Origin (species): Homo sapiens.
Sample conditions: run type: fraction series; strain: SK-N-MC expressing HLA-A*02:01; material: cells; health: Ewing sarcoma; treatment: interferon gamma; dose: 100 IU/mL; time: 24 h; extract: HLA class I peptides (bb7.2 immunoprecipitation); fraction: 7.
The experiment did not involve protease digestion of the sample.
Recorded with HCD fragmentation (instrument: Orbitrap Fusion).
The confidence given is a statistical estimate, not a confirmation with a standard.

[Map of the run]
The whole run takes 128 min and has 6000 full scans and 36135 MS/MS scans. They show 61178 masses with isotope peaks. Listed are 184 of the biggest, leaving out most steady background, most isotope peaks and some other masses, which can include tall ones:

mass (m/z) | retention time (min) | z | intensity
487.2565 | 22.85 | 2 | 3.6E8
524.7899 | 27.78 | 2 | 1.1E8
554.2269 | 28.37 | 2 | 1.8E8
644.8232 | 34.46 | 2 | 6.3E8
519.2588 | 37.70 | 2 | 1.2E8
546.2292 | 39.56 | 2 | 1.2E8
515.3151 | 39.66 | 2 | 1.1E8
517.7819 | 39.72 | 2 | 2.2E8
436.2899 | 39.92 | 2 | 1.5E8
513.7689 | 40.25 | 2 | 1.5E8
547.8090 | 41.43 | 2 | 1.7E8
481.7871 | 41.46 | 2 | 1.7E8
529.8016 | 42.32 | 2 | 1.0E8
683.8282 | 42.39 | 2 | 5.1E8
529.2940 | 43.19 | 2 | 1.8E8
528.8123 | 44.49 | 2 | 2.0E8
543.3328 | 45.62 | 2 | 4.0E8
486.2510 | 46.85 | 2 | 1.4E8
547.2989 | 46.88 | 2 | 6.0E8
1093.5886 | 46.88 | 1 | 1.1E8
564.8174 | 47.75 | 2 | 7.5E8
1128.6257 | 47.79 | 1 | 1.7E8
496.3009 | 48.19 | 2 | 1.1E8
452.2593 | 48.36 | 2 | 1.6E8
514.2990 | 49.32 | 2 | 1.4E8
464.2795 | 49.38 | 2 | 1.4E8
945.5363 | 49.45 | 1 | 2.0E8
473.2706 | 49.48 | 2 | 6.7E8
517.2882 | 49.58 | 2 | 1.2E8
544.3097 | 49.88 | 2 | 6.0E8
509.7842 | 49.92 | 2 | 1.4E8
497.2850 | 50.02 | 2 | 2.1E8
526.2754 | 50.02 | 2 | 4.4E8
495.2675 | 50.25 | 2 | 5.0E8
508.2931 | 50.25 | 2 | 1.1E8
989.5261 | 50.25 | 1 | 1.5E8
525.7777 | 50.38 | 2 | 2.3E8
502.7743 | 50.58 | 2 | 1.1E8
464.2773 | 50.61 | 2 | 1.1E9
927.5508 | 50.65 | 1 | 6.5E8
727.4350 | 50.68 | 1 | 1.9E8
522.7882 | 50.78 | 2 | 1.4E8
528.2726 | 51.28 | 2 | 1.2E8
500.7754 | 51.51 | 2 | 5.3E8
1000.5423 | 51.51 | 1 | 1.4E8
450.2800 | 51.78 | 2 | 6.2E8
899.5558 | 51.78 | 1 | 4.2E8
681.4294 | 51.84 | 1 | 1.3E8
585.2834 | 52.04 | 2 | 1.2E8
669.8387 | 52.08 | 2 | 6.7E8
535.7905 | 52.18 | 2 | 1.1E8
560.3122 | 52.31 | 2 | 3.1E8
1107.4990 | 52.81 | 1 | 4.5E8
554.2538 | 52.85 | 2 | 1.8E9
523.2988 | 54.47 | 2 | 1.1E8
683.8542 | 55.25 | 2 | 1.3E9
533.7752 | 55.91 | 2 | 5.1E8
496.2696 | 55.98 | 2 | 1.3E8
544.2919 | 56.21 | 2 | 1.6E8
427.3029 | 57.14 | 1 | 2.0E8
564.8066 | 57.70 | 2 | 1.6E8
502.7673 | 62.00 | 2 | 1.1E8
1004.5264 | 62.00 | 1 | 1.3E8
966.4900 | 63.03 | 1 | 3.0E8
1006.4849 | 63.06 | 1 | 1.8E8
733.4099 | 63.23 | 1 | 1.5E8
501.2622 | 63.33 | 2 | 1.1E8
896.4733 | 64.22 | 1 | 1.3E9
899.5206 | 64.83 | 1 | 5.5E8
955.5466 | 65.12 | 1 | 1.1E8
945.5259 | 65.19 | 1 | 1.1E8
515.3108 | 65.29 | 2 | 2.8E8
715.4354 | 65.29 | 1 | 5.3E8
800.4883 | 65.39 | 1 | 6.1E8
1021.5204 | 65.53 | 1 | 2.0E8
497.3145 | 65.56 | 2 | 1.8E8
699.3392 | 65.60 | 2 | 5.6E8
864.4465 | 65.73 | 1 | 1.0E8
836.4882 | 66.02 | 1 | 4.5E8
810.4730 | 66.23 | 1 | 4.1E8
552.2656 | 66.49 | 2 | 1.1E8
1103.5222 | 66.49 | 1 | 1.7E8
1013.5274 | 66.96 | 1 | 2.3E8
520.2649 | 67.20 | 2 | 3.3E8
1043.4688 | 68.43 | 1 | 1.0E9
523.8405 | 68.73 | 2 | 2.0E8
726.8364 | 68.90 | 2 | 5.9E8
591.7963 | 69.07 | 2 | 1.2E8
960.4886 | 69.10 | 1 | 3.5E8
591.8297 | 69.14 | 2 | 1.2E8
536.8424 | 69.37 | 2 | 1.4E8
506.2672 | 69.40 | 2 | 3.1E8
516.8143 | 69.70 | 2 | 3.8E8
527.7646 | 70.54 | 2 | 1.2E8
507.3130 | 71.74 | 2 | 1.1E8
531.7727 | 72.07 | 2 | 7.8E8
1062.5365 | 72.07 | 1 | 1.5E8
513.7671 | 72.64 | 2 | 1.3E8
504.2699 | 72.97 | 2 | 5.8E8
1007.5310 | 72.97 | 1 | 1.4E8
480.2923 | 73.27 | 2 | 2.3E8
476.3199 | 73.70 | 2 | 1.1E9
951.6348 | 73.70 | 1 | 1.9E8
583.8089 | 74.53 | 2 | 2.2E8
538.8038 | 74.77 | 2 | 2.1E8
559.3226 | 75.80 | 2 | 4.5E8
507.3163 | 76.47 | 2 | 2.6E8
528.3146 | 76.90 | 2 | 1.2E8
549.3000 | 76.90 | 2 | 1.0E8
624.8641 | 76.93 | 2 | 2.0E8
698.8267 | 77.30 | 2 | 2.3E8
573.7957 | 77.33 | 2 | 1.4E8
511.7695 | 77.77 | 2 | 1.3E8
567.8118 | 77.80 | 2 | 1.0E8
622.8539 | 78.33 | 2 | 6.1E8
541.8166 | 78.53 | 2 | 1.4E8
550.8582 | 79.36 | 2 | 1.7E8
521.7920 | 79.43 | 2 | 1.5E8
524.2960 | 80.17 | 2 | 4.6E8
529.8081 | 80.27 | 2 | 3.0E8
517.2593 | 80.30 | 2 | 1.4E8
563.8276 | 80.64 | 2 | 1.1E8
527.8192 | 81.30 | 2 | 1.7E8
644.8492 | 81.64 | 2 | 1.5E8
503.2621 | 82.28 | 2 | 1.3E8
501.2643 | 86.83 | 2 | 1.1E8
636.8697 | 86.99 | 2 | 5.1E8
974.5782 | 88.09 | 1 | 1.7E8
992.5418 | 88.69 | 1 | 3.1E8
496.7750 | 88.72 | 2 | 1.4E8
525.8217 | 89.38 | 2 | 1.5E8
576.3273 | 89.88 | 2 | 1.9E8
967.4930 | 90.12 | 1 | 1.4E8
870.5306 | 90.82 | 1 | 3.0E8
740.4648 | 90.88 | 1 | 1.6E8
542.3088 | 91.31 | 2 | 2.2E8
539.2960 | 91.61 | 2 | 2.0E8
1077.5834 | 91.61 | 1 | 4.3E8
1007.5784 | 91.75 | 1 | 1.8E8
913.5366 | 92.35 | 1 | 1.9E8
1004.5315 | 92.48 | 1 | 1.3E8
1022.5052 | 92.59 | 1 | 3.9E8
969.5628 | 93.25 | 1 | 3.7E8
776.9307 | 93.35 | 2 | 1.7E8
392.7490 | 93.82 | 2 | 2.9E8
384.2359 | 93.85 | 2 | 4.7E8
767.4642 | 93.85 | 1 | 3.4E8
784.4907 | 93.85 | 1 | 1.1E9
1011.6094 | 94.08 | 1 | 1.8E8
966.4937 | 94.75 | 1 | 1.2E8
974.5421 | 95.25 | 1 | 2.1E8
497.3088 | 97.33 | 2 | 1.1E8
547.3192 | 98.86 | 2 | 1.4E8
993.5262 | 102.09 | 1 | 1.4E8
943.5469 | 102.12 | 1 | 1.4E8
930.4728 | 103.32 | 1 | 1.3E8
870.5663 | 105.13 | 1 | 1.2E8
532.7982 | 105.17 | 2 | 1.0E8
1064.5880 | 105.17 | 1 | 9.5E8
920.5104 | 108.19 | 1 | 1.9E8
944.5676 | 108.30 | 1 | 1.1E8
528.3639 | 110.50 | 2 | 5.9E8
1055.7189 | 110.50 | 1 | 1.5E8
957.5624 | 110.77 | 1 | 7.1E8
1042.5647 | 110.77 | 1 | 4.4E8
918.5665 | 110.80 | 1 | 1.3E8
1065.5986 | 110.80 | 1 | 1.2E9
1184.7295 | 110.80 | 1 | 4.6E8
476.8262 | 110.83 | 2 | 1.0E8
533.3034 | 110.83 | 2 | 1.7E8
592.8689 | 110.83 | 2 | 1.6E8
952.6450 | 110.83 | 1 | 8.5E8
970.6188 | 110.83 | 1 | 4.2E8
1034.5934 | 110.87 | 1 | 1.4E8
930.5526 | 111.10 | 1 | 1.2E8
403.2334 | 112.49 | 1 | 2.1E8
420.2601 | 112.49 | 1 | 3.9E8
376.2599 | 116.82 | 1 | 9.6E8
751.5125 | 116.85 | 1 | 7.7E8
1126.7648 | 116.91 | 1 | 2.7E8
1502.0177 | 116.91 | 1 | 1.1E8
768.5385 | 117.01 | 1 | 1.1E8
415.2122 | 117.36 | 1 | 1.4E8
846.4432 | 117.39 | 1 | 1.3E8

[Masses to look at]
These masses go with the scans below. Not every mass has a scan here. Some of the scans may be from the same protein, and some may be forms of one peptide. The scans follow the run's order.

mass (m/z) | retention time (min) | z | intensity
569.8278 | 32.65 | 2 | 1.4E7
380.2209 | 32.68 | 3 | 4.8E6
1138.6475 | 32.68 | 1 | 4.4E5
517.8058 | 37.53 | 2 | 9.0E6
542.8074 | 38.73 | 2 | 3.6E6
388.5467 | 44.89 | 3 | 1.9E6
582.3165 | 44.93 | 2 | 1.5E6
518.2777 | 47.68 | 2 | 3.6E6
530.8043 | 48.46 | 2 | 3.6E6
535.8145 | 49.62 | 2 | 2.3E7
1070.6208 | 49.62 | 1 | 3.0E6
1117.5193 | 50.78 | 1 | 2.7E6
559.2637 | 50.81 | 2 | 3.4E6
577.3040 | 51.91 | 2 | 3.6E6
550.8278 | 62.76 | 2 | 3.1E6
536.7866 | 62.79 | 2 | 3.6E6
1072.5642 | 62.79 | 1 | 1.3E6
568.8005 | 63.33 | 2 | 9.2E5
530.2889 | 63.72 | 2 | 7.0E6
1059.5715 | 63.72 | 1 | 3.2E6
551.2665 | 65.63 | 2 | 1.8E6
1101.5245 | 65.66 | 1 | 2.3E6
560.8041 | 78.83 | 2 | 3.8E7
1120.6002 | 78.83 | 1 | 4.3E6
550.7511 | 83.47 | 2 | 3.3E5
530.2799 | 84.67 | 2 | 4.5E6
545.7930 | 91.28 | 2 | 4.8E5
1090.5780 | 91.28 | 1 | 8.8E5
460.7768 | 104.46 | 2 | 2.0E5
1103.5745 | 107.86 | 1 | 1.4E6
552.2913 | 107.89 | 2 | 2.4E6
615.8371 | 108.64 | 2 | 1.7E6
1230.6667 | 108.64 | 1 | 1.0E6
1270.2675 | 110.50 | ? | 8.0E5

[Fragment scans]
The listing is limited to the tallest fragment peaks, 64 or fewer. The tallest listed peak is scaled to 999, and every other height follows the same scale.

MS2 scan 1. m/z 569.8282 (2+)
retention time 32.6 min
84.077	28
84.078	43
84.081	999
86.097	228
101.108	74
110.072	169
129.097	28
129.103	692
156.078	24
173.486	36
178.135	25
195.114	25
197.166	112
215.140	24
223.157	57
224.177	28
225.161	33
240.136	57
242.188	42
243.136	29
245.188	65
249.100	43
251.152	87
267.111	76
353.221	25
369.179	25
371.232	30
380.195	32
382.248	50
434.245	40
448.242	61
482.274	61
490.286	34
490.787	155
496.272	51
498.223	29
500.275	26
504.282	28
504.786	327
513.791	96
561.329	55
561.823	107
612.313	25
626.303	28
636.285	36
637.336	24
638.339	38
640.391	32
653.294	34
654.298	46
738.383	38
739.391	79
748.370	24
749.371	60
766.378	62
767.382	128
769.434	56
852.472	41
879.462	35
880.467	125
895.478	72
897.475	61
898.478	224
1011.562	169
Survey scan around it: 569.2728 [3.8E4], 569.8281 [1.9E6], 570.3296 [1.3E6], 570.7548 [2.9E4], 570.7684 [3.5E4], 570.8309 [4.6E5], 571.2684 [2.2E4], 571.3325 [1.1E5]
Call: KLEEKEHLL (almost certain)
Fragment ions: 245.188 = y2; 382.248 = y3; 897.475 = y7; 242.188 = b2; 371.232 = b3; 500.275 = b4; 504.282 = b8++; 879.462 = y7-H2O; 224.177 = b2-H2O; 225.161 = b2-NH3; 353.221 = b3-H2O; 101.108 = a1; 84.081 = immonium K-NH3; 86.097 = immonium L/I; 110.072 = immonium H

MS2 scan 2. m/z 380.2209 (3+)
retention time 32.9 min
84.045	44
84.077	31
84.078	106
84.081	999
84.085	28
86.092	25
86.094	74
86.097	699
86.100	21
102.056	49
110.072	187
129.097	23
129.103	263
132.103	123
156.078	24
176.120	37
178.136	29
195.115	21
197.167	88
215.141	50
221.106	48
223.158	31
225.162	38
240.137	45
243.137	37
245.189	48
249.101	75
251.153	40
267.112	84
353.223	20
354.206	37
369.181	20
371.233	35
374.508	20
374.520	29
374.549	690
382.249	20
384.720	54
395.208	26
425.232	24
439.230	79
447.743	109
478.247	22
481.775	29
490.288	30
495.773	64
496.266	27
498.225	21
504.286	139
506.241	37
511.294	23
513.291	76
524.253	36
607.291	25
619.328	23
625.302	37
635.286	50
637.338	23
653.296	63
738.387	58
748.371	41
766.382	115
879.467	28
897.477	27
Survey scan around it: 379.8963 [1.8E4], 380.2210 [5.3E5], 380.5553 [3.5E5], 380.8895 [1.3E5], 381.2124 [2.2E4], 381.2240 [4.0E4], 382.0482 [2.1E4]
Same neutral mass as scan 1, at another charge and at about the same time. The peaks in common include scan 1's b3, b8++, y2, y3 and y7.
Call: KLEEKEHLL (almost certain)
Fragment ions: 132.103 = y1; 245.189 = y2; 382.249 = y3; 511.294 = y4; 384.720 = y6++; 897.477 = y7; 371.233 = b3; 447.743 = b7++; 504.286 = b8++; 879.467 = y7-H2O; 225.162 = b2-NH3; 353.223 = b3-H2O; 354.206 = b3-NH3; 439.230 = b7-NH3++; 495.773 = b8-NH3++; 374.549 = parent-NH3+++; 215.141 = int LE-CO; 223.158 = int HL-CO; 243.137 = int LE; 249.101 = int EH-H2O; 251.153 = int HL; 267.112 = int EH; 395.208 = int KEH; 524.253 = int EKEH; 84.045 = immonium E-H2O; 84.081 = immonium K-NH3; 86.097 = immonium L/I; 102.056 = immonium E; 110.072 = immonium H

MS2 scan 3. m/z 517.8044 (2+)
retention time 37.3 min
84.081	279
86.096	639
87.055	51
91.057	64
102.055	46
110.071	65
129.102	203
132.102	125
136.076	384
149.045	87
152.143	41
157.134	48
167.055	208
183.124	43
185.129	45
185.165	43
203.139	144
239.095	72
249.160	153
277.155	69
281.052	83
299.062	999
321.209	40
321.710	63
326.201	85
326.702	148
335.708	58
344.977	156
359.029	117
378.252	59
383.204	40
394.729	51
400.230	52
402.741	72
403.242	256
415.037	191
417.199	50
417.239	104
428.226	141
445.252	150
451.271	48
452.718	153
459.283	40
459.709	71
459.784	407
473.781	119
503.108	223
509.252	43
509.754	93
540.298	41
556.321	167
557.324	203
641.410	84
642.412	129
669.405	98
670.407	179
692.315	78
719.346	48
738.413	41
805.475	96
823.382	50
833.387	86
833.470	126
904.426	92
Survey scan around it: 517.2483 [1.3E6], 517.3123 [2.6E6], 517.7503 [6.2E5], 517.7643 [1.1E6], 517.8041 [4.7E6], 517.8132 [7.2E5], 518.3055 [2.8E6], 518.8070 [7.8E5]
Call: RAAEKLYLA (more likely than not)
Fragment ions: 203.139 = y2; 428.226 = b4; 556.321 = b5; 669.405 = b6; 185.129 = y2-H2O; 326.201 = b6-H2O++; 400.230 = a4; 641.410 = a6; 84.081 = immonium K-NH3; 86.096 = immonium L/I; 102.055 = immonium E; 136.076 = immonium Y

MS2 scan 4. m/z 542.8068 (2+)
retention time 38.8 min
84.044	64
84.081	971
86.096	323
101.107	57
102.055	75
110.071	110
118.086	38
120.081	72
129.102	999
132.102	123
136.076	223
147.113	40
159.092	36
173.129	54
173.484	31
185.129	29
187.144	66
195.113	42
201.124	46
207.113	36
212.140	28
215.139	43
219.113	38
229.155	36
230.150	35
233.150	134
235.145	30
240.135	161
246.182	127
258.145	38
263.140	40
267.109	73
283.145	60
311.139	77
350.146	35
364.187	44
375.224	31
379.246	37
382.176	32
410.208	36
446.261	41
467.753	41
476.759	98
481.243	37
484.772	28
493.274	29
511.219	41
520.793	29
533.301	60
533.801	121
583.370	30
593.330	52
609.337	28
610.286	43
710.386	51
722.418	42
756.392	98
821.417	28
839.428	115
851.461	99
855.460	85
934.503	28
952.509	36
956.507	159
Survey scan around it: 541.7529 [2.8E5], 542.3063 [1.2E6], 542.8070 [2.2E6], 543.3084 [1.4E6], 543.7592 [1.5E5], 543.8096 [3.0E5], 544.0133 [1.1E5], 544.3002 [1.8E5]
Call: KTVYFAEKV (almost certain)
Fragment ions: 118.086 = y1; 246.182 = y2; 375.224 = y3; 446.261 = y4; 593.330 = y5; 756.392 = y6; 855.460 = y7; 956.507 = y8; 230.150 = b2; 710.386 = b6; 839.428 = b7; 229.155 = y2-NH3; 212.140 = b2-H2O; 821.417 = b7-H2O; 101.107 = a1; 533.801 = parent-H2O++; 364.187 = int TVY; 382.176 = int YFA; 410.208 = int VYF; 481.243 = int VYFA; 511.219 = int YFAE; 84.044 = immonium E-H2O; 84.081 = immonium K-NH3; 102.055 = immonium E; 120.081 = immonium F; 136.076 = immonium Y

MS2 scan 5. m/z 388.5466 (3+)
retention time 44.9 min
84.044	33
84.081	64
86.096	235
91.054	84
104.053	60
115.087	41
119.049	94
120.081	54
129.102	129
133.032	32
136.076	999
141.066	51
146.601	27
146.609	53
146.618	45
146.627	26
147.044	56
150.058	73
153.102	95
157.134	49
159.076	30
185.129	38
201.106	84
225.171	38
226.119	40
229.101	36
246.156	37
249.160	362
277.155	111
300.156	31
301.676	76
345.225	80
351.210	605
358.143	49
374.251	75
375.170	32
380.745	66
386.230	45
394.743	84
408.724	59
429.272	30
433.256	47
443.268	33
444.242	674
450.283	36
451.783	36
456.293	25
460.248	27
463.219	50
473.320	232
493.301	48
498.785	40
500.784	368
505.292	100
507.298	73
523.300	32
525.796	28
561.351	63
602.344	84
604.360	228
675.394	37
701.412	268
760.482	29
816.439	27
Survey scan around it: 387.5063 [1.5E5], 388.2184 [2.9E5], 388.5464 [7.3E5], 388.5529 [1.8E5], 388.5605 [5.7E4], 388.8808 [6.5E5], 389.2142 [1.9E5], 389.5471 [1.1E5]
Call: YLADPMKARV (almost certain)
Fragment ions: 345.225 = y3; 473.320 = y4; 604.360 = y5; 701.412 = y6; 351.210 = y6++; 816.439 = y7; 408.724 = y7++; 444.242 = y8++; 500.784 = y9++; 277.155 = b2; 463.219 = b4; 456.293 = y4-NH3; 249.160 = a2; 157.134 = int LA-CO; 185.129 = int LA; 201.106 = int PM-CO; 229.101 = int PM; 300.156 = int LAD; 84.081 = immonium K-NH3; 86.096 = immonium L/I; 104.053 = immonium M; 136.076 = immonium Y

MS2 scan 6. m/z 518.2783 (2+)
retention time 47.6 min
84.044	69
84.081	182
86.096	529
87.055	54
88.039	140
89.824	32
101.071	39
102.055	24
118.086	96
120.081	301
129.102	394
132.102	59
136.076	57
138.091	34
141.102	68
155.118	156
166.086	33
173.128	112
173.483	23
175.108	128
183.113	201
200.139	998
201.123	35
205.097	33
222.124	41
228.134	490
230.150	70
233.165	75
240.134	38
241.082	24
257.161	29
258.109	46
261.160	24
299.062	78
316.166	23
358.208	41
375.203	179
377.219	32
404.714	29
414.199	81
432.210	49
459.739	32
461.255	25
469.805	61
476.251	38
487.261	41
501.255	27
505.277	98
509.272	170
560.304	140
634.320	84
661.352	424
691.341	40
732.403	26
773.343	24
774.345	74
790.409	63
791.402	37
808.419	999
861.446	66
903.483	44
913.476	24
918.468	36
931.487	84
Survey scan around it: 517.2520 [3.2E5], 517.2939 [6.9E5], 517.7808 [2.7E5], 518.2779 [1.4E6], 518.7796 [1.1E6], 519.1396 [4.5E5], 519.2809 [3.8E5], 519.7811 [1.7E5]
Call: NLFTKQEGV (almost certain)
Fragment ions: 118.086 = y1; 175.108 = y2; 432.210 = y4; 560.304 = y5; 661.352 = y6; 808.419 = y7; 404.714 = y7++; 461.255 = y8++; 228.134 = b2; 375.203 = b3; 476.251 = b4; 732.403 = b6; 861.446 = b7; 918.468 = b8; 459.739 = b8++; 414.199 = y4-H2O; 790.409 = y7-H2O; 87.055 = a1; 200.139 = a2; 509.272 = parent-H2O++; 230.150 = int TK; 233.165 = int LF-CO; 257.161 = int KQ; 258.109 = int QE; 261.160 = int LF; 358.208 = int TKQ; 377.219 = int FTK; 505.277 = int FTKQ; 84.044 = immonium E-H2O; 84.081 = immonium K-NH3; 86.096 = immonium L/I; 101.071 = immonium Q; 102.055 = immonium E; 120.081 = immonium F

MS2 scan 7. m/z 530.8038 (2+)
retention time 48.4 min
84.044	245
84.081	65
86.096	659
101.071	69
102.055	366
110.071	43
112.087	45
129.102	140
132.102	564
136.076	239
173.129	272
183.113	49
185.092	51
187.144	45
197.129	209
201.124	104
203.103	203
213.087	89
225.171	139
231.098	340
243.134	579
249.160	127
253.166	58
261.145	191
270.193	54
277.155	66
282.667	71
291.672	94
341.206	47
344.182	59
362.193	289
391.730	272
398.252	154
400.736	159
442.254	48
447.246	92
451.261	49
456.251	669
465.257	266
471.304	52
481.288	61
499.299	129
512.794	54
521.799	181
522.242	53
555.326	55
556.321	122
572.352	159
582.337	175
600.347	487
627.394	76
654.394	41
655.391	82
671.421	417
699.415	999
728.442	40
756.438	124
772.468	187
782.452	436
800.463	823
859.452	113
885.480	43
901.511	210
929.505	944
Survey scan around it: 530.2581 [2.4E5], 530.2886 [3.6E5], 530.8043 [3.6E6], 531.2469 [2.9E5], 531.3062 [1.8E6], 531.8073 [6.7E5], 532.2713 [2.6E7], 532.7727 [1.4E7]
Call: RIQTTVTEL (almost certain)
Fragment ions: 132.102 = y1; 261.145 = y2; 362.193 = y3; 270.193 = b2; 398.252 = b3; 499.299 = b4; 600.347 = b5; 699.415 = b6; 800.463 = b7; 400.736 = b7++; 929.505 = b8; 465.257 = b8++; 243.134 = y2-H2O; 344.182 = y3-H2O; 253.166 = b2-NH3; 481.288 = b4-H2O; 582.337 = b5-H2O; 291.672 = b5-H2O++; 341.206 = b6-H2O++; 782.452 = b7-H2O; 391.730 = b7-H2O++; 456.251 = b8-H2O++; 471.304 = a4; 572.352 = a5; 671.421 = a6; 772.468 = a7; 901.511 = a8; 521.799 = parent-H2O++; 173.129 = int TV-CO; 183.113 = int TV-H2O; 185.092 = int TT-H2O; 201.124 = int TV; 203.103 = int TT; 213.087 = int TE-H2O; 231.098 = int TE; 84.044 = immonium E-H2O; 86.096 = immonium L/I; 101.071 = immonium Q; 102.055 = immonium E; 112.087 = immonium R-NH3

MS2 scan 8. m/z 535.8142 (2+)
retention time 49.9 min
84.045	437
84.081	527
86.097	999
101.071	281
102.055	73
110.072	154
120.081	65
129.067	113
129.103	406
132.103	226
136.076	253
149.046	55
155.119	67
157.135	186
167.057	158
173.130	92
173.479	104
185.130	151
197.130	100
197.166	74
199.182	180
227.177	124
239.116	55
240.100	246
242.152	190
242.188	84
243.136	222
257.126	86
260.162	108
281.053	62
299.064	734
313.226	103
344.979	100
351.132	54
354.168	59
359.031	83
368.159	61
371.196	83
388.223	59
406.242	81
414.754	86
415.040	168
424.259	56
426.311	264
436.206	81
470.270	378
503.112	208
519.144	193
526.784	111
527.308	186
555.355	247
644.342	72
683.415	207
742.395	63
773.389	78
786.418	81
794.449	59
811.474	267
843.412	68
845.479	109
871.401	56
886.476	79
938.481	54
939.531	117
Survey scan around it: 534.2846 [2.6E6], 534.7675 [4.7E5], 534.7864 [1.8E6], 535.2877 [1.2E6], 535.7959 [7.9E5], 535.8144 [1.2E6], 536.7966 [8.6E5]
Call: KLALEQQQL (almost certain)
Fragment ions: 132.103 = y1; 260.162 = y2; 388.223 = y3; 242.188 = b2; 313.226 = b3; 426.311 = b4; 555.355 = b5; 683.415 = b6; 811.474 = b7; 406.242 = b7++; 939.531 = b8; 470.270 = b8++; 242.152 = y2-H2O; 243.136 = y2-NH3; 371.196 = y3-NH3; 794.449 = b7-NH3; 527.308 = parent-NH3++; 84.045 = immonium E-H2O; 84.081 = immonium K-NH3; 86.097 = immonium L/I; 101.071 = immonium Q; 102.055 = immonium E

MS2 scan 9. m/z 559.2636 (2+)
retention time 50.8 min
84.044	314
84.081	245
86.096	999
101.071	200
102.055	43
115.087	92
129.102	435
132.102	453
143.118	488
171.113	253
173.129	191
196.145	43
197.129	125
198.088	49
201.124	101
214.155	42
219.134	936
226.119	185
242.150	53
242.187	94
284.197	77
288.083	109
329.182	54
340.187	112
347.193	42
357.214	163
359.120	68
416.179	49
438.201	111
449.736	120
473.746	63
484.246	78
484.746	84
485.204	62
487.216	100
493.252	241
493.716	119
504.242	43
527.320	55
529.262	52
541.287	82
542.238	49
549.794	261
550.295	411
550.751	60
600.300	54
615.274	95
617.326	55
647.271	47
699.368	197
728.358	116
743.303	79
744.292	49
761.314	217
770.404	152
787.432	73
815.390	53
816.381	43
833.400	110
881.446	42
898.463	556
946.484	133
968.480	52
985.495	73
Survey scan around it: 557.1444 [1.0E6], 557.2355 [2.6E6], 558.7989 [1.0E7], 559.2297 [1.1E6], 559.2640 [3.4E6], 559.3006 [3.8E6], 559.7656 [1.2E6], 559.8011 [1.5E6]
Call: QLEEM[+15.9949]NPQL (almost certain)
Fragment ions: 132.102 = y1; 357.214 = y3; 242.150 = b2; 647.271 = b5; 761.314 = b6; 340.187 = y3-NH3; 743.303 = b6-H2O; 744.292 = b6-NH3; 101.071 = a1; 214.155 = a2; 550.751 = parent-NH3++; 84.044 = immonium E-H2O; 86.096 = immonium L/I; 102.055 = immonium E
Likely interfering peptide: GLLKDGDAQSL, charge 2, m/z 558.80; its peaks: 171.113 = b2; 219.134 = y2; 284.197 = b3; 347.193 = y3; 527.320 = b5; 699.368 = b7; 770.404 = b8; 833.400 = y8; 898.463 = b9; 946.484 = y9; 985.495 = b10

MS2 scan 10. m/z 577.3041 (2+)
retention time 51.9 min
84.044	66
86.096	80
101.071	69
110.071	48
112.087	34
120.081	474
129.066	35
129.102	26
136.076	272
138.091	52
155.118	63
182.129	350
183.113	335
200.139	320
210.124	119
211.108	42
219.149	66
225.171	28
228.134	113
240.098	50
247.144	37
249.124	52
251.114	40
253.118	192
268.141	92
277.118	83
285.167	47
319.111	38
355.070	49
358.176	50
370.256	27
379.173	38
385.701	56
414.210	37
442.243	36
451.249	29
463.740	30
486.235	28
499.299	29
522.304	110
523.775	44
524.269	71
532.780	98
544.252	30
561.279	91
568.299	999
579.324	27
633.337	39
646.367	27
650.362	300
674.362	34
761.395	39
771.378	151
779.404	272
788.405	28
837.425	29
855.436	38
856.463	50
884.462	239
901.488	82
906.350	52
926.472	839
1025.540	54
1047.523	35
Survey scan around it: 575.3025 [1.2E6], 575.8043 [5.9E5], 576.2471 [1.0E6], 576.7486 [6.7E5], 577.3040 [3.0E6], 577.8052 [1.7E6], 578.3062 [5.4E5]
Call: QVFEQRIYA (almost certain)
Fragment ions: 253.118 = y2; 522.304 = y4; 650.362 = y5; 779.404 = y6; 926.472 = y7; 463.740 = y7++; 1025.540 = y8; 228.134 = b2; 788.405 = b6; 901.488 = b7; 451.249 = b7++; 532.780 = b8++; 633.337 = y5-NH3; 761.395 = y6-H2O; 210.124 = b2-H2O; 211.108 = b2-NH3; 358.176 = b3-NH3; 486.235 = b4-H2O; 771.378 = b6-NH3; 385.701 = b6-H2O++; 884.462 = b7-NH3; 442.243 = b7-H2O++; 1047.523 = b8-NH3; 523.775 = b8-H2O++; 524.269 = b8-NH3++; 101.071 = a1; 200.139 = a2; 568.299 = parent-H2O++; 219.149 = int VF-CO; 247.144 = int VF; 249.124 = int FE-CO; 277.118 = int FE; 285.167 = int QR; 414.210 = int EQR; 561.279 = int FEQR; 84.044 = immonium E-H2O; 86.096 = immonium L/I; 112.087 = immonium R-NH3; 120.081 = immonium F; 136.076 = immonium Y

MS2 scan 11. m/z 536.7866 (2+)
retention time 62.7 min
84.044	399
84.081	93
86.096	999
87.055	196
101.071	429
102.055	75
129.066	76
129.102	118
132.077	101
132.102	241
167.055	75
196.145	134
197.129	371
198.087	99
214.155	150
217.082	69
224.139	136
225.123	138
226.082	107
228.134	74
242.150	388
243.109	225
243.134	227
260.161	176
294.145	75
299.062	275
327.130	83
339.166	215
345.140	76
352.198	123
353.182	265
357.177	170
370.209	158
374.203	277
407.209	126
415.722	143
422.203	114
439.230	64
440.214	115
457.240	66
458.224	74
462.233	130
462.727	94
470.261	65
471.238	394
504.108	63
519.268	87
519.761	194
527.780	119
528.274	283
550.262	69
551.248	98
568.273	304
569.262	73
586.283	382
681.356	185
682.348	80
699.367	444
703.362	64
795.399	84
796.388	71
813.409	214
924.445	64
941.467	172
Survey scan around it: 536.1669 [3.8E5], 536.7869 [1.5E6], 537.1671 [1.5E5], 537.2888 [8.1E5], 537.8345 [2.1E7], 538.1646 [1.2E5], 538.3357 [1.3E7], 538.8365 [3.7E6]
Call: QLQSEINQL (almost certain)
Fragment ions: 132.102 = y1; 260.161 = y2; 374.203 = y3; 703.362 = y6; 242.150 = b2; 370.209 = b3; 457.240 = b4; 586.283 = b5; 699.367 = b6; 813.409 = b7; 941.467 = b8; 243.134 = y2-NH3; 357.177 = y3-NH3; 470.261 = y4-NH3; 224.139 = b2-H2O; 225.123 = b2-NH3; 352.198 = b3-H2O; 353.182 = b3-NH3; 439.230 = b4-H2O; 440.214 = b4-NH3; 568.273 = b5-H2O; 569.262 = b5-NH3; 681.356 = b6-H2O; 795.399 = b7-H2O; 796.388 = b7-NH3; 924.445 = b8-NH3; 101.071 = a1; 214.155 = a2; 527.780 = parent-H2O++; 528.274 = parent-NH3++; 217.082 = int SE; 228.134 = int IN; 243.109 = int NQ; 327.130 = int QSE-H2O; 345.140 = int QSE; 458.224 = int LQSE; 84.044 = immonium E-H2O; 86.096 = immonium L/I; 87.055 = immonium N; 102.055 = immonium E

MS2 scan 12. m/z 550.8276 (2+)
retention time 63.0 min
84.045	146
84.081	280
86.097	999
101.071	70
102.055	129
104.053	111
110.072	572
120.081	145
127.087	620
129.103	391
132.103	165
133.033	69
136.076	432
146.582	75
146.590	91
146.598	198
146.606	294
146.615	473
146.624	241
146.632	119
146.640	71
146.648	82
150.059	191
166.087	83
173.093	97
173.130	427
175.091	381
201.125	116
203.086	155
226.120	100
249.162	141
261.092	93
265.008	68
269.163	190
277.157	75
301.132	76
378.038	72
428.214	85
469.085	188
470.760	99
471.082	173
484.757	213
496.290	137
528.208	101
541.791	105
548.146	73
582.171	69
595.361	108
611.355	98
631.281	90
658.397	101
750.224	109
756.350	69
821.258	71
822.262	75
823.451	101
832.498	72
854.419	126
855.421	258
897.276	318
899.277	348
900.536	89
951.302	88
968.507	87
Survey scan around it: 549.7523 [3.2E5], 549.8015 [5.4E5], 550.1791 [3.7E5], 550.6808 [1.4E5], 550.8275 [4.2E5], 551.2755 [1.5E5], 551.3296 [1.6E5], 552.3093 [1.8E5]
Call: SLNKLLYHL (highly likely)
Fragment ions: 132.103 = y1; 269.163 = y2; 658.397 = y5; 900.536 = y7; 201.125 = b2; 832.498 = b7; 173.130 = a2; 84.081 = immonium K-NH3; 86.097 = immonium L/I; 110.072 = immonium H; 136.076 = immonium Y

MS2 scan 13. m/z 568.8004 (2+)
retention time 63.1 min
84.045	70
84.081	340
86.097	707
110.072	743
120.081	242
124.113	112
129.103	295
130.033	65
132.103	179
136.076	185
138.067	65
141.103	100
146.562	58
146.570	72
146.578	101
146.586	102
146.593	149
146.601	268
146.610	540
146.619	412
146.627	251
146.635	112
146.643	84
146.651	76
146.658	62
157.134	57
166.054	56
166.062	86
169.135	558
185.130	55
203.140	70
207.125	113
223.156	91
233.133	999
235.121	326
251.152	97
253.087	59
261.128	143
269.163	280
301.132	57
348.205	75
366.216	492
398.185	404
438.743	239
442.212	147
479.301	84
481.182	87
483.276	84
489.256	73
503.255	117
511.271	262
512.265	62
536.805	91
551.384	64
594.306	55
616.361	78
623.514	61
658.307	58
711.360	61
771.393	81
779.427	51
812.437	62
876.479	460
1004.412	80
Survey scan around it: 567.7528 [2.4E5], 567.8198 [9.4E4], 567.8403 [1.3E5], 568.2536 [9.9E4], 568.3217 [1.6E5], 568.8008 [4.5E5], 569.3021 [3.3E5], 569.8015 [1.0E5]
Call: M[+15.9949]LPYHIPHL (almost certain)
Fragment ions: 132.103 = y1; 269.163 = y2; 366.216 = y3; 479.301 = y4; 616.361 = y5; 779.427 = y6; 876.479 = y7; 438.743 = y7++; 261.128 = b2; 658.307 = b5; 771.393 = b6; 503.255 = b8++; 251.152 = y2-H2O; 348.205 = y3-H2O; 594.306 = b5-CH4SO; 233.133 = a2; 536.805 = parent-CH4SO++; 207.125 = int PH-CO; 235.121 = int PH; 301.132 = int YH; 398.185 = int PYH; 511.271 = int LPYH; 86.097 = immonium L/I; 110.072 = immonium H; 136.076 = immonium Y

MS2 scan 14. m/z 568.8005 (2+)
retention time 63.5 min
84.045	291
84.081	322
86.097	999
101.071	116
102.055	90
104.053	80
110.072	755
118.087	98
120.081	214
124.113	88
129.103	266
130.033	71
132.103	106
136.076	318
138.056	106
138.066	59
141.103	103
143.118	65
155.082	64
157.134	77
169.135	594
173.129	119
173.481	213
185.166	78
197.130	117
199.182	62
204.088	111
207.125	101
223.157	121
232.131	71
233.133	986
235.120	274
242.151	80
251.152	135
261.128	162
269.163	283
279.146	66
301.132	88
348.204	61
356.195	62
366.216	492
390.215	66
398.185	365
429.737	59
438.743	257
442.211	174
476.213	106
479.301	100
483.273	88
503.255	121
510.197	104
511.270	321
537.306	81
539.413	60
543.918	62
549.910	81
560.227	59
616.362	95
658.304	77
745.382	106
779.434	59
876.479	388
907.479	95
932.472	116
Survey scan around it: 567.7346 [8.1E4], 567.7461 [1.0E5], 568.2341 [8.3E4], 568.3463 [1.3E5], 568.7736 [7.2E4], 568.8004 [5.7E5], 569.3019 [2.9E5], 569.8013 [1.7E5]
Same precursor as scan 13 and at about the same time. Recurring here: that scan's y1, y2, y3, y4, y5, y6, y7 and y7++.
Call: M[+15.9949]LPYHIPHL (almost certain)
Fragment ions: 132.103 = y1; 269.163 = y2; 366.216 = y3; 479.301 = y4; 616.362 = y5; 779.434 = y6; 390.215 = y6++; 876.479 = y7; 438.743 = y7++; 261.128 = b2; 658.304 = b5; 503.255 = b8++; 251.152 = y2-H2O; 348.204 = y3-H2O; 197.130 = b2-CH4SO; 233.133 = a2; 207.125 = int PH-CO; 235.120 = int PH; 301.132 = int YH; 398.185 = int PYH; 511.270 = int LPYH; 745.382 = int PYHIPH; 86.097 = immonium L/I; 104.053 = immonium M; 110.072 = immonium H; 136.076 = immonium Y

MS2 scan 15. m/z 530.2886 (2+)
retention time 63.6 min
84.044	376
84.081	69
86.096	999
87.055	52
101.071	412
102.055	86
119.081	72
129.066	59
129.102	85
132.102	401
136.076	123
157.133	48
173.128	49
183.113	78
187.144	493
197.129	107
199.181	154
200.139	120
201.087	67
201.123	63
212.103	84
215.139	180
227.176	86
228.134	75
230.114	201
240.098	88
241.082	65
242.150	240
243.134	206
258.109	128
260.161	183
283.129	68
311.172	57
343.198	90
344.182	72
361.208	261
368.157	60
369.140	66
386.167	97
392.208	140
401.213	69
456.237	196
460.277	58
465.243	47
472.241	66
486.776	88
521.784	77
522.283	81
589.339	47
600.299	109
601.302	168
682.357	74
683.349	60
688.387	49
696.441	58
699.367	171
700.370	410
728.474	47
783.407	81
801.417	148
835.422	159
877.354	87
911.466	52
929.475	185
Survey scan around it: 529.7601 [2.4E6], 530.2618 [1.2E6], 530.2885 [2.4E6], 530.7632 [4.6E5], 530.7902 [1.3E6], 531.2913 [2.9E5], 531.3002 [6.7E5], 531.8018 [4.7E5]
Call: TLQEQVTQL (almost certain)
Fragment ions: 132.102 = y1; 260.161 = y2; 361.208 = y3; 460.277 = y4; 215.139 = b2; 343.198 = b3; 472.241 = b4; 600.299 = b5; 699.367 = b6; 242.150 = y2-H2O; 243.134 = y2-NH3; 344.182 = y3-NH3; 197.129 = b2-H2O; 187.144 = a2; 368.157 = int QEQ-H2O; 386.167 = int QEQ; 84.044 = immonium E-H2O; 86.096 = immonium L/I; 101.071 = immonium Q; 102.055 = immonium E

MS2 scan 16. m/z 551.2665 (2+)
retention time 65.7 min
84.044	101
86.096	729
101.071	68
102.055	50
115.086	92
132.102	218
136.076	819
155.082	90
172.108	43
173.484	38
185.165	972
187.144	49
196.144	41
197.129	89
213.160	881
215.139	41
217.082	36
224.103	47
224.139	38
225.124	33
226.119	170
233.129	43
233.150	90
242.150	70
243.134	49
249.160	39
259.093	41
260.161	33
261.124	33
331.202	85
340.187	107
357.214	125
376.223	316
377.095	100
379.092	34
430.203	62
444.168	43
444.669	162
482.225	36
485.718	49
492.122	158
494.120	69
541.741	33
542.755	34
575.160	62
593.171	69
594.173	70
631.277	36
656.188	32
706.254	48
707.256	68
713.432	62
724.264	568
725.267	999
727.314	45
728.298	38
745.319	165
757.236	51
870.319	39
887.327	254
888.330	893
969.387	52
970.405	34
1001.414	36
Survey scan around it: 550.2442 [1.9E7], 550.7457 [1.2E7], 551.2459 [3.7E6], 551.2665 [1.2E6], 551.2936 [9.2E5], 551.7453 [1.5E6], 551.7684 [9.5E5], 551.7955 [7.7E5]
Relative to scan 9, the neutral mass is about 15.99 Da lighter. Recurring here: scan 9's b2, y1 and y3. Moved by the same mass: that scan's b5 to 631.277, b6 to 745.319.
Call: QLEEMNPQL (almost certain)
Fragment ions: 132.102 = y1; 260.161 = y2; 357.214 = y3; 242.150 = b2; 631.277 = b5; 745.319 = b6; 243.134 = y2-NH3; 340.187 = y3-NH3; 224.139 = b2-H2O; 225.124 = b2-NH3; 482.225 = b4-H2O; 727.314 = b6-H2O; 728.298 = b6-NH3; 101.071 = a1; 542.755 = parent-NH3++; 84.044 = immonium E-H2O; 86.096 = immonium L/I; 102.055 = immonium E

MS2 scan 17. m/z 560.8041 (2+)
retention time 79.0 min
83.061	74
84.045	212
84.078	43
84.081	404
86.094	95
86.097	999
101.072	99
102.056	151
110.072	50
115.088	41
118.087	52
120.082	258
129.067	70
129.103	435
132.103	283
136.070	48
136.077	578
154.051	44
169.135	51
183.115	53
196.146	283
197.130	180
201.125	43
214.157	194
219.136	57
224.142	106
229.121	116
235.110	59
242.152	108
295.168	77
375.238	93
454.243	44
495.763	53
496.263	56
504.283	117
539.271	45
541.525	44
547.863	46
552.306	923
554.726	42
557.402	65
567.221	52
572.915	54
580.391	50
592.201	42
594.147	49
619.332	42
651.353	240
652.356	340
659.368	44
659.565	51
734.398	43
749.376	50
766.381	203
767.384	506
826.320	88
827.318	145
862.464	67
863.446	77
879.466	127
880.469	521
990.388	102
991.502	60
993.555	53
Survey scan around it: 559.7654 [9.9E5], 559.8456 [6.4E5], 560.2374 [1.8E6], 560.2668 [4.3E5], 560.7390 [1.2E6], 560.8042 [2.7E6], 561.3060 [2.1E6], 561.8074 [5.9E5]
Call: QLLDFERSL (almost certain)
Fragment ions: 132.103 = y1; 219.136 = y2; 375.238 = y3; 504.283 = y4; 651.353 = y5; 766.381 = y6; 879.466 = y7; 242.152 = b2; 201.125 = y2-H2O; 224.142 = b2-H2O; 101.072 = a1; 214.157 = a2; 84.045 = immonium E-H2O; 86.097 = immonium L/I; 102.056 = immonium E; 120.082 = immonium F

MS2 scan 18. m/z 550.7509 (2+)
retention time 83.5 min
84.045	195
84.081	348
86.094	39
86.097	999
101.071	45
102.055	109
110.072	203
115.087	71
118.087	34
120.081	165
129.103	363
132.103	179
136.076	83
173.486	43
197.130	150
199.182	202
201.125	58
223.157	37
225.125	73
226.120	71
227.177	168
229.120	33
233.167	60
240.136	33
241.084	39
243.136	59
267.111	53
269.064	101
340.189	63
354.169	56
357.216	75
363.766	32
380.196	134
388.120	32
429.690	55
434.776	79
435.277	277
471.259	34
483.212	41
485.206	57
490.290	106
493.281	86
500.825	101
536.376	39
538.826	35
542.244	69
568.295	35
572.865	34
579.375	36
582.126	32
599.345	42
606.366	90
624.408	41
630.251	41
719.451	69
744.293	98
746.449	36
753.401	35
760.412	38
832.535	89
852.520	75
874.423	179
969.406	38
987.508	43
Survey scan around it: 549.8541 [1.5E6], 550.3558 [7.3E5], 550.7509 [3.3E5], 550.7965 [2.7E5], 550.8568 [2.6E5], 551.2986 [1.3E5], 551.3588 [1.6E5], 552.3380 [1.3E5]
Against scan 9, this peptide measures about 17.03 Da lighter. The peaks in common include scan 9's y1 and y3. Moved by the same mass: scan 9's b2 to 225.125, b5 to 630.251, b6 to 744.293.
Call: [-17.0265]-QLEEM[+15.9949]NPQL (almost certain)
Fragment ions: 132.103 = y1; 357.216 = y3; 471.259 = y4; 225.125 = b2; 354.169 = b3; 483.212 = b4; 630.251 = b5; 744.293 = b6; 969.406 = b8; 243.136 = y2-NH3; 340.189 = y3-NH3; 84.045 = a1; 197.130 = a2; 542.244 = parent-NH3++; 86.097 = immonium L/I; 101.071 = immonium Q; 102.055 = immonium E

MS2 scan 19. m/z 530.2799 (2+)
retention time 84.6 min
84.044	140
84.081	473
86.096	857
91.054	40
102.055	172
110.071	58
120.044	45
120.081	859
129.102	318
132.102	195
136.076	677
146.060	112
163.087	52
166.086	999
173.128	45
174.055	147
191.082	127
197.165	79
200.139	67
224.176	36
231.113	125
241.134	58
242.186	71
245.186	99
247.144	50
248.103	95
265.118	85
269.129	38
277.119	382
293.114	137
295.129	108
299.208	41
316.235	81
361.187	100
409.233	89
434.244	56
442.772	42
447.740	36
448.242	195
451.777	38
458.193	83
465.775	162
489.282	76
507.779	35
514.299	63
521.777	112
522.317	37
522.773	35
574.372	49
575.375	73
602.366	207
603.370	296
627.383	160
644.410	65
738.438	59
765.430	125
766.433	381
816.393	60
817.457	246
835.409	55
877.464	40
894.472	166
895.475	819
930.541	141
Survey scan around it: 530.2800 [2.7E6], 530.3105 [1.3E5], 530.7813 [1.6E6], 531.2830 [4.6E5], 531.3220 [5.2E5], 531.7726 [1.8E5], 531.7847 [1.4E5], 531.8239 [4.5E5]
Call: KPFTKYEF (less likely)
Fragment ions: 166.086 = y1; 295.129 = y2; 458.193 = y3; 602.366 = b5; 765.430 = b6; 894.472 = b7; 447.740 = b7++; 277.119 = y2-H2O; 816.393 = y6-H2O; 574.372 = a5; 84.044 = immonium E-H2O; 84.081 = immonium K-NH3; 102.055 = immonium E; 120.081 = immonium F; 136.076 = immonium Y

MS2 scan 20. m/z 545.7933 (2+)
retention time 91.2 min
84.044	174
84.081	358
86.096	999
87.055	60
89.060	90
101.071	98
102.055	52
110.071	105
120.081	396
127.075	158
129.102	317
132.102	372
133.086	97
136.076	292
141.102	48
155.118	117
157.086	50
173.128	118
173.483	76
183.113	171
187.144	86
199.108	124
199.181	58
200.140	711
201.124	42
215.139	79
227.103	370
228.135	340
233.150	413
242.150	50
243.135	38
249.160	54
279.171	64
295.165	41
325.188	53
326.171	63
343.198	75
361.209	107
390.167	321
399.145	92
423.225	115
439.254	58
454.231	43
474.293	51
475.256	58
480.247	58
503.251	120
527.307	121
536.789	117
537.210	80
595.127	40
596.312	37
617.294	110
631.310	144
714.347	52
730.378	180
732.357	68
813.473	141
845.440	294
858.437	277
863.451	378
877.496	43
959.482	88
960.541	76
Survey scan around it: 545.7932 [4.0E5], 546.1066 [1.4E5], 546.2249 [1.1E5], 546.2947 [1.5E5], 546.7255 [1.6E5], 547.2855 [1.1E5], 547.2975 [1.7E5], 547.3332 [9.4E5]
Call: NLPEYLQTL (almost certain)
Fragment ions: 132.102 = y1; 233.150 = y2; 361.209 = y3; 474.293 = y4; 863.451 = y7; 228.135 = b2; 325.188 = b3; 454.231 = b4; 617.294 = b5; 730.378 = b6; 858.437 = b7; 959.482 = b8; 215.139 = y2-H2O; 343.198 = y3-H2O; 845.440 = y7-H2O; 87.055 = a1; 200.140 = a2; 536.789 = parent-H2O++; 199.108 = int PE-CO; 227.103 = int PE; 242.150 = int LQ; 390.167 = int PEY; 503.251 = int LPEY; 631.310 = int PEYLQ; 732.357 = int PEYLQT; 84.044 = immonium E-H2O; 86.096 = immonium L/I; 101.071 = immonium Q; 102.055 = immonium E; 136.076 = immonium Y

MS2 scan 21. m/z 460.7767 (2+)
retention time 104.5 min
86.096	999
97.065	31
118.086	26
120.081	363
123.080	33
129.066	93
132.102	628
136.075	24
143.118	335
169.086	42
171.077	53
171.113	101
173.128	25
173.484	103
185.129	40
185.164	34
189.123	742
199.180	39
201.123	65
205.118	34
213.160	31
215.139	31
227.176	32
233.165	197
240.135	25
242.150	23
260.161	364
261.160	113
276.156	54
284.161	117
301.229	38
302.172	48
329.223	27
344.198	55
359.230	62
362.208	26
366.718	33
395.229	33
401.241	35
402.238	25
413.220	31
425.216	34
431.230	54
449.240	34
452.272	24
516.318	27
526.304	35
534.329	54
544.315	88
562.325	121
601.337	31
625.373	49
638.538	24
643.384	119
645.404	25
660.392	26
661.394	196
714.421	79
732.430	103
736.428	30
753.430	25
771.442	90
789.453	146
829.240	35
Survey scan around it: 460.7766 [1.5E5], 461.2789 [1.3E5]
Call: FLTSLVAGL (almost certain)
Fragment ions: 132.102 = y1; 189.123 = y2; 260.161 = y3; 359.230 = y4; 660.392 = y7; 261.160 = b2; 362.208 = b3; 449.240 = b4; 562.325 = b5; 661.394 = b6; 732.430 = b7; 789.453 = b8; 171.113 = y2-H2O; 242.150 = y3-H2O; 344.198 = b3-H2O; 431.230 = b4-H2O; 544.315 = b5-H2O; 643.384 = b6-H2O; 714.421 = b7-H2O; 771.442 = b8-H2O; 233.165 = a2; 534.329 = a5; 129.066 = int AG; 173.128 = int SL-CO; 185.164 = int LV-CO; 201.123 = int SL; 213.160 = int LV; 215.139 = int LT; 284.161 = int LTS-H2O; 302.172 = int LTS; 401.241 = int TSLV; 86.096 = immonium L/I; 120.081 = immonium F

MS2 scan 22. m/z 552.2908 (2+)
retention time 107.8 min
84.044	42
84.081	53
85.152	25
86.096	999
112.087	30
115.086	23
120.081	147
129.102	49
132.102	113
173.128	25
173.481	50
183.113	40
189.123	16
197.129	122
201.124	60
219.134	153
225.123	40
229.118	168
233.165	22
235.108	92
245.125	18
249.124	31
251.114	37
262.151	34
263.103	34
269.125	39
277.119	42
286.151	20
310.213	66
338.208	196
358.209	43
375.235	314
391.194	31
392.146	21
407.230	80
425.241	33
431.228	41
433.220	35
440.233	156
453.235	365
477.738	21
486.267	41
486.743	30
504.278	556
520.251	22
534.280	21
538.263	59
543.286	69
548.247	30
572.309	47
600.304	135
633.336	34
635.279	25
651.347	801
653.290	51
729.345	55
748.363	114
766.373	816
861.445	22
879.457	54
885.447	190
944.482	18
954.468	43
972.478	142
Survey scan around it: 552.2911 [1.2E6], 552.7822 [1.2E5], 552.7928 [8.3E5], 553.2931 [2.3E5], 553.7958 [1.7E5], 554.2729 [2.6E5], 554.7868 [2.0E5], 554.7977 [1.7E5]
Compared with scan 17, this peptide measures about 17.03 Da lighter. Shared peaks include that scan's y1, y2, y3, y4, y5, y6 and y7. Moved by the same mass: scan 17's b2 to 225.123.
Call: [-17.0265]-QLLDFERSL (almost certain)
Fragment ions: 132.102 = y1; 219.134 = y2; 375.235 = y3; 504.278 = y4; 651.347 = y5; 766.373 = y6; 879.457 = y7; 440.233 = y7++; 225.123 = b2; 338.208 = b3; 453.235 = b4; 600.304 = b5; 729.345 = b6; 885.447 = b7; 972.478 = b8; 486.743 = b8++; 201.124 = y2-H2O; 358.209 = y3-NH3; 486.267 = y4-H2O; 633.336 = y5-H2O; 748.363 = y6-H2O; 861.445 = y7-H2O; 431.228 = y7-H2O++; 954.468 = b8-H2O; 477.738 = b8-H2O++; 84.044 = a1; 197.129 = a2; 310.213 = a3; 425.241 = a4; 572.309 = a5; 944.482 = a8; 543.286 = parent-H2O++; 229.118 = int LD; 235.108 = int DF-CO; 249.124 = int FE-CO; 263.103 = int DF; 277.119 = int FE; 286.151 = int ER; 392.146 = int DFE; 433.220 = int FER; 520.251 = int FERS; 548.247 = int DFER; 86.096 = immonium L/I; 112.087 = immonium R-NH3; 120.081 = immonium F

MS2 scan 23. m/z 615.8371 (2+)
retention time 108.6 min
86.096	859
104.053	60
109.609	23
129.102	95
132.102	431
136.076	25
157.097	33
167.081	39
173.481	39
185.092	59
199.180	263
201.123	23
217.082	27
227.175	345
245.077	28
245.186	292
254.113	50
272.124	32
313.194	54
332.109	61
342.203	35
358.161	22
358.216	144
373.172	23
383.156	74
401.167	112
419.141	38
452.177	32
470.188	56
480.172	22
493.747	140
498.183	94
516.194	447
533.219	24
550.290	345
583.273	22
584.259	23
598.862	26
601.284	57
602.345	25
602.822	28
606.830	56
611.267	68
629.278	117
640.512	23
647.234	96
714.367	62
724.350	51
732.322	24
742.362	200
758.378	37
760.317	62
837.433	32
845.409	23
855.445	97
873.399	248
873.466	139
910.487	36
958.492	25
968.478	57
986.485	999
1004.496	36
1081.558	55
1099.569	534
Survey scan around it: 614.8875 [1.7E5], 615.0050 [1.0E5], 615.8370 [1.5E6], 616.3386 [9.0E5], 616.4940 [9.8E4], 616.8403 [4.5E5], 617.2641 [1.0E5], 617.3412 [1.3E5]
Call: LLMPSSEDLLL (almost certain)
Fragment ions: 132.102 = y1; 245.186 = y2; 602.345 = y5; 1004.496 = y9; 227.175 = b2; 358.216 = b3; 758.378 = b7; 873.399 = b8; 986.485 = b9; 1099.569 = b10; 855.445 = y8-H2O; 968.478 = b9-H2O; 1081.558 = b10-H2O; 199.180 = a2; 845.409 = a8; 958.492 = a9; 606.830 = parent-H2O++; 157.097 = int PS-CO; 167.081 = int PS-H2O; 185.092 = int PS; 217.082 = int SE; 245.077 = int ED; 254.113 = int PSS-H2O; 272.124 = int PSS; 332.109 = int SED; 342.203 = int DLL; 358.161 = int EDL; 401.167 = int PSSE; 419.141 = int SSED; 516.194 = int PSSED; 629.278 = int PSSEDL; 86.096 = immonium L/I; 104.053 = immonium M

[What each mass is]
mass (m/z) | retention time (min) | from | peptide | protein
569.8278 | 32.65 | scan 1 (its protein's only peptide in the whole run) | KLEEKEHLL | RNF20 (rests on one peptide)
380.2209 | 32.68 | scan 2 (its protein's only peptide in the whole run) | KLEEKEHLL | RNF20 (rests on one peptide)
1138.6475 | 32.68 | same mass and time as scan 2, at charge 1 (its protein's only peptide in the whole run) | KLEEKEHLL | RNF20 (rests on one peptide)
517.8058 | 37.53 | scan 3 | RAAEKLYLA (uncertain) | SRP9, if the peptide is right
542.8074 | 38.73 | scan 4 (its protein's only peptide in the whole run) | KTVYFAEKV | CRIP2 (rests on one peptide)
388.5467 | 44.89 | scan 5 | YLADPMKARV | SRP9
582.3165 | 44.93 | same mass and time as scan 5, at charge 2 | YLADPMKARV | SRP9
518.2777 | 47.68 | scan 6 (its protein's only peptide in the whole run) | NLFTKQEGV | OSBPL1A (rests on one peptide)
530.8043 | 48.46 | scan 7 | RIQTTVTEL | EEA1
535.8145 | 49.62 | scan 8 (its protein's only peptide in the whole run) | KLALEQQQL | CHERP (rests on one peptide)
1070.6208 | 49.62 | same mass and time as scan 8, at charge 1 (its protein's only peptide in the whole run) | KLALEQQQL | CHERP (rests on one peptide)
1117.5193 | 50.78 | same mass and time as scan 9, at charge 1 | QLEEM[+15.9949]NPQL | UBR3
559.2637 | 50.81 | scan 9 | QLEEM[+15.9949]NPQL | UBR3
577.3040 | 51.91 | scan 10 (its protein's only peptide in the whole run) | QVFEQRIYA | NACC2 (rests on one peptide)
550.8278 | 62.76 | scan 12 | SLNKLLYHL | LTN1
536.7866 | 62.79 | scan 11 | QLQSEINQL | EEA1
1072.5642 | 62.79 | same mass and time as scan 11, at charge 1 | QLQSEINQL | EEA1
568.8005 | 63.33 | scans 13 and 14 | M[+15.9949]LPYHIPHL | LTN1
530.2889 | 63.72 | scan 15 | TLQEQVTQL | EEA1
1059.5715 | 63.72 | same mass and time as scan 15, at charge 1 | TLQEQVTQL | EEA1
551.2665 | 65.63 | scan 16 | QLEEMNPQL | UBR3
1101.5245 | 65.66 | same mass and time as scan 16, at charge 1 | QLEEMNPQL | UBR3
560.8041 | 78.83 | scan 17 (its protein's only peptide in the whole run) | QLLDFERSL | DUSP9 (rests on one peptide)
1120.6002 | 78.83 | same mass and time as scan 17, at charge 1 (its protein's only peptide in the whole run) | QLLDFERSL | DUSP9 (rests on one peptide)
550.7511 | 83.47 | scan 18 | [-17.0265]-QLEEM[+15.9949]NPQL | UBR3
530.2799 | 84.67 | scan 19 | KPFTKYEF (only a guess) | IGDCC4, if the peptide is right
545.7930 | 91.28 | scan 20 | NLPEYLQTL | LTN1
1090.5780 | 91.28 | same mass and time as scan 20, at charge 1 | NLPEYLQTL | LTN1
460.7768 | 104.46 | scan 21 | FLTSLVAGL | LTN1
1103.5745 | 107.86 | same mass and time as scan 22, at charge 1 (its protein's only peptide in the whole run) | [-17.0265]-QLLDFERSL | DUSP9 (rests on one peptide)
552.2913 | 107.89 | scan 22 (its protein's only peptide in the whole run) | [-17.0265]-QLLDFERSL | DUSP9 (rests on one peptide)
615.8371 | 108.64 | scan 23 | LLMPSSEDLLL | LTN1
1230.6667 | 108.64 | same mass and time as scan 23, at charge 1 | LLMPSSEDLLL | LTN1
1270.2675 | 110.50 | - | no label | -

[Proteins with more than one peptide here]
- Scans 7, 11 and 15: 3 peptides of Early endosome antigen 1 (EEA1, Q15075). These scans cover residues 411-419, 572-580 and 833-841 of its 1411 residues.
- Scans 12, 13, 14, 20, 21 and 23: 5 peptides of E3 ubiquitin-protein ligase listerin (LTN1, O94822). These scans cover residues 385-393, 838-848, 1374-1382, 1508-1516 and 1555-1563 of its 1766 residues.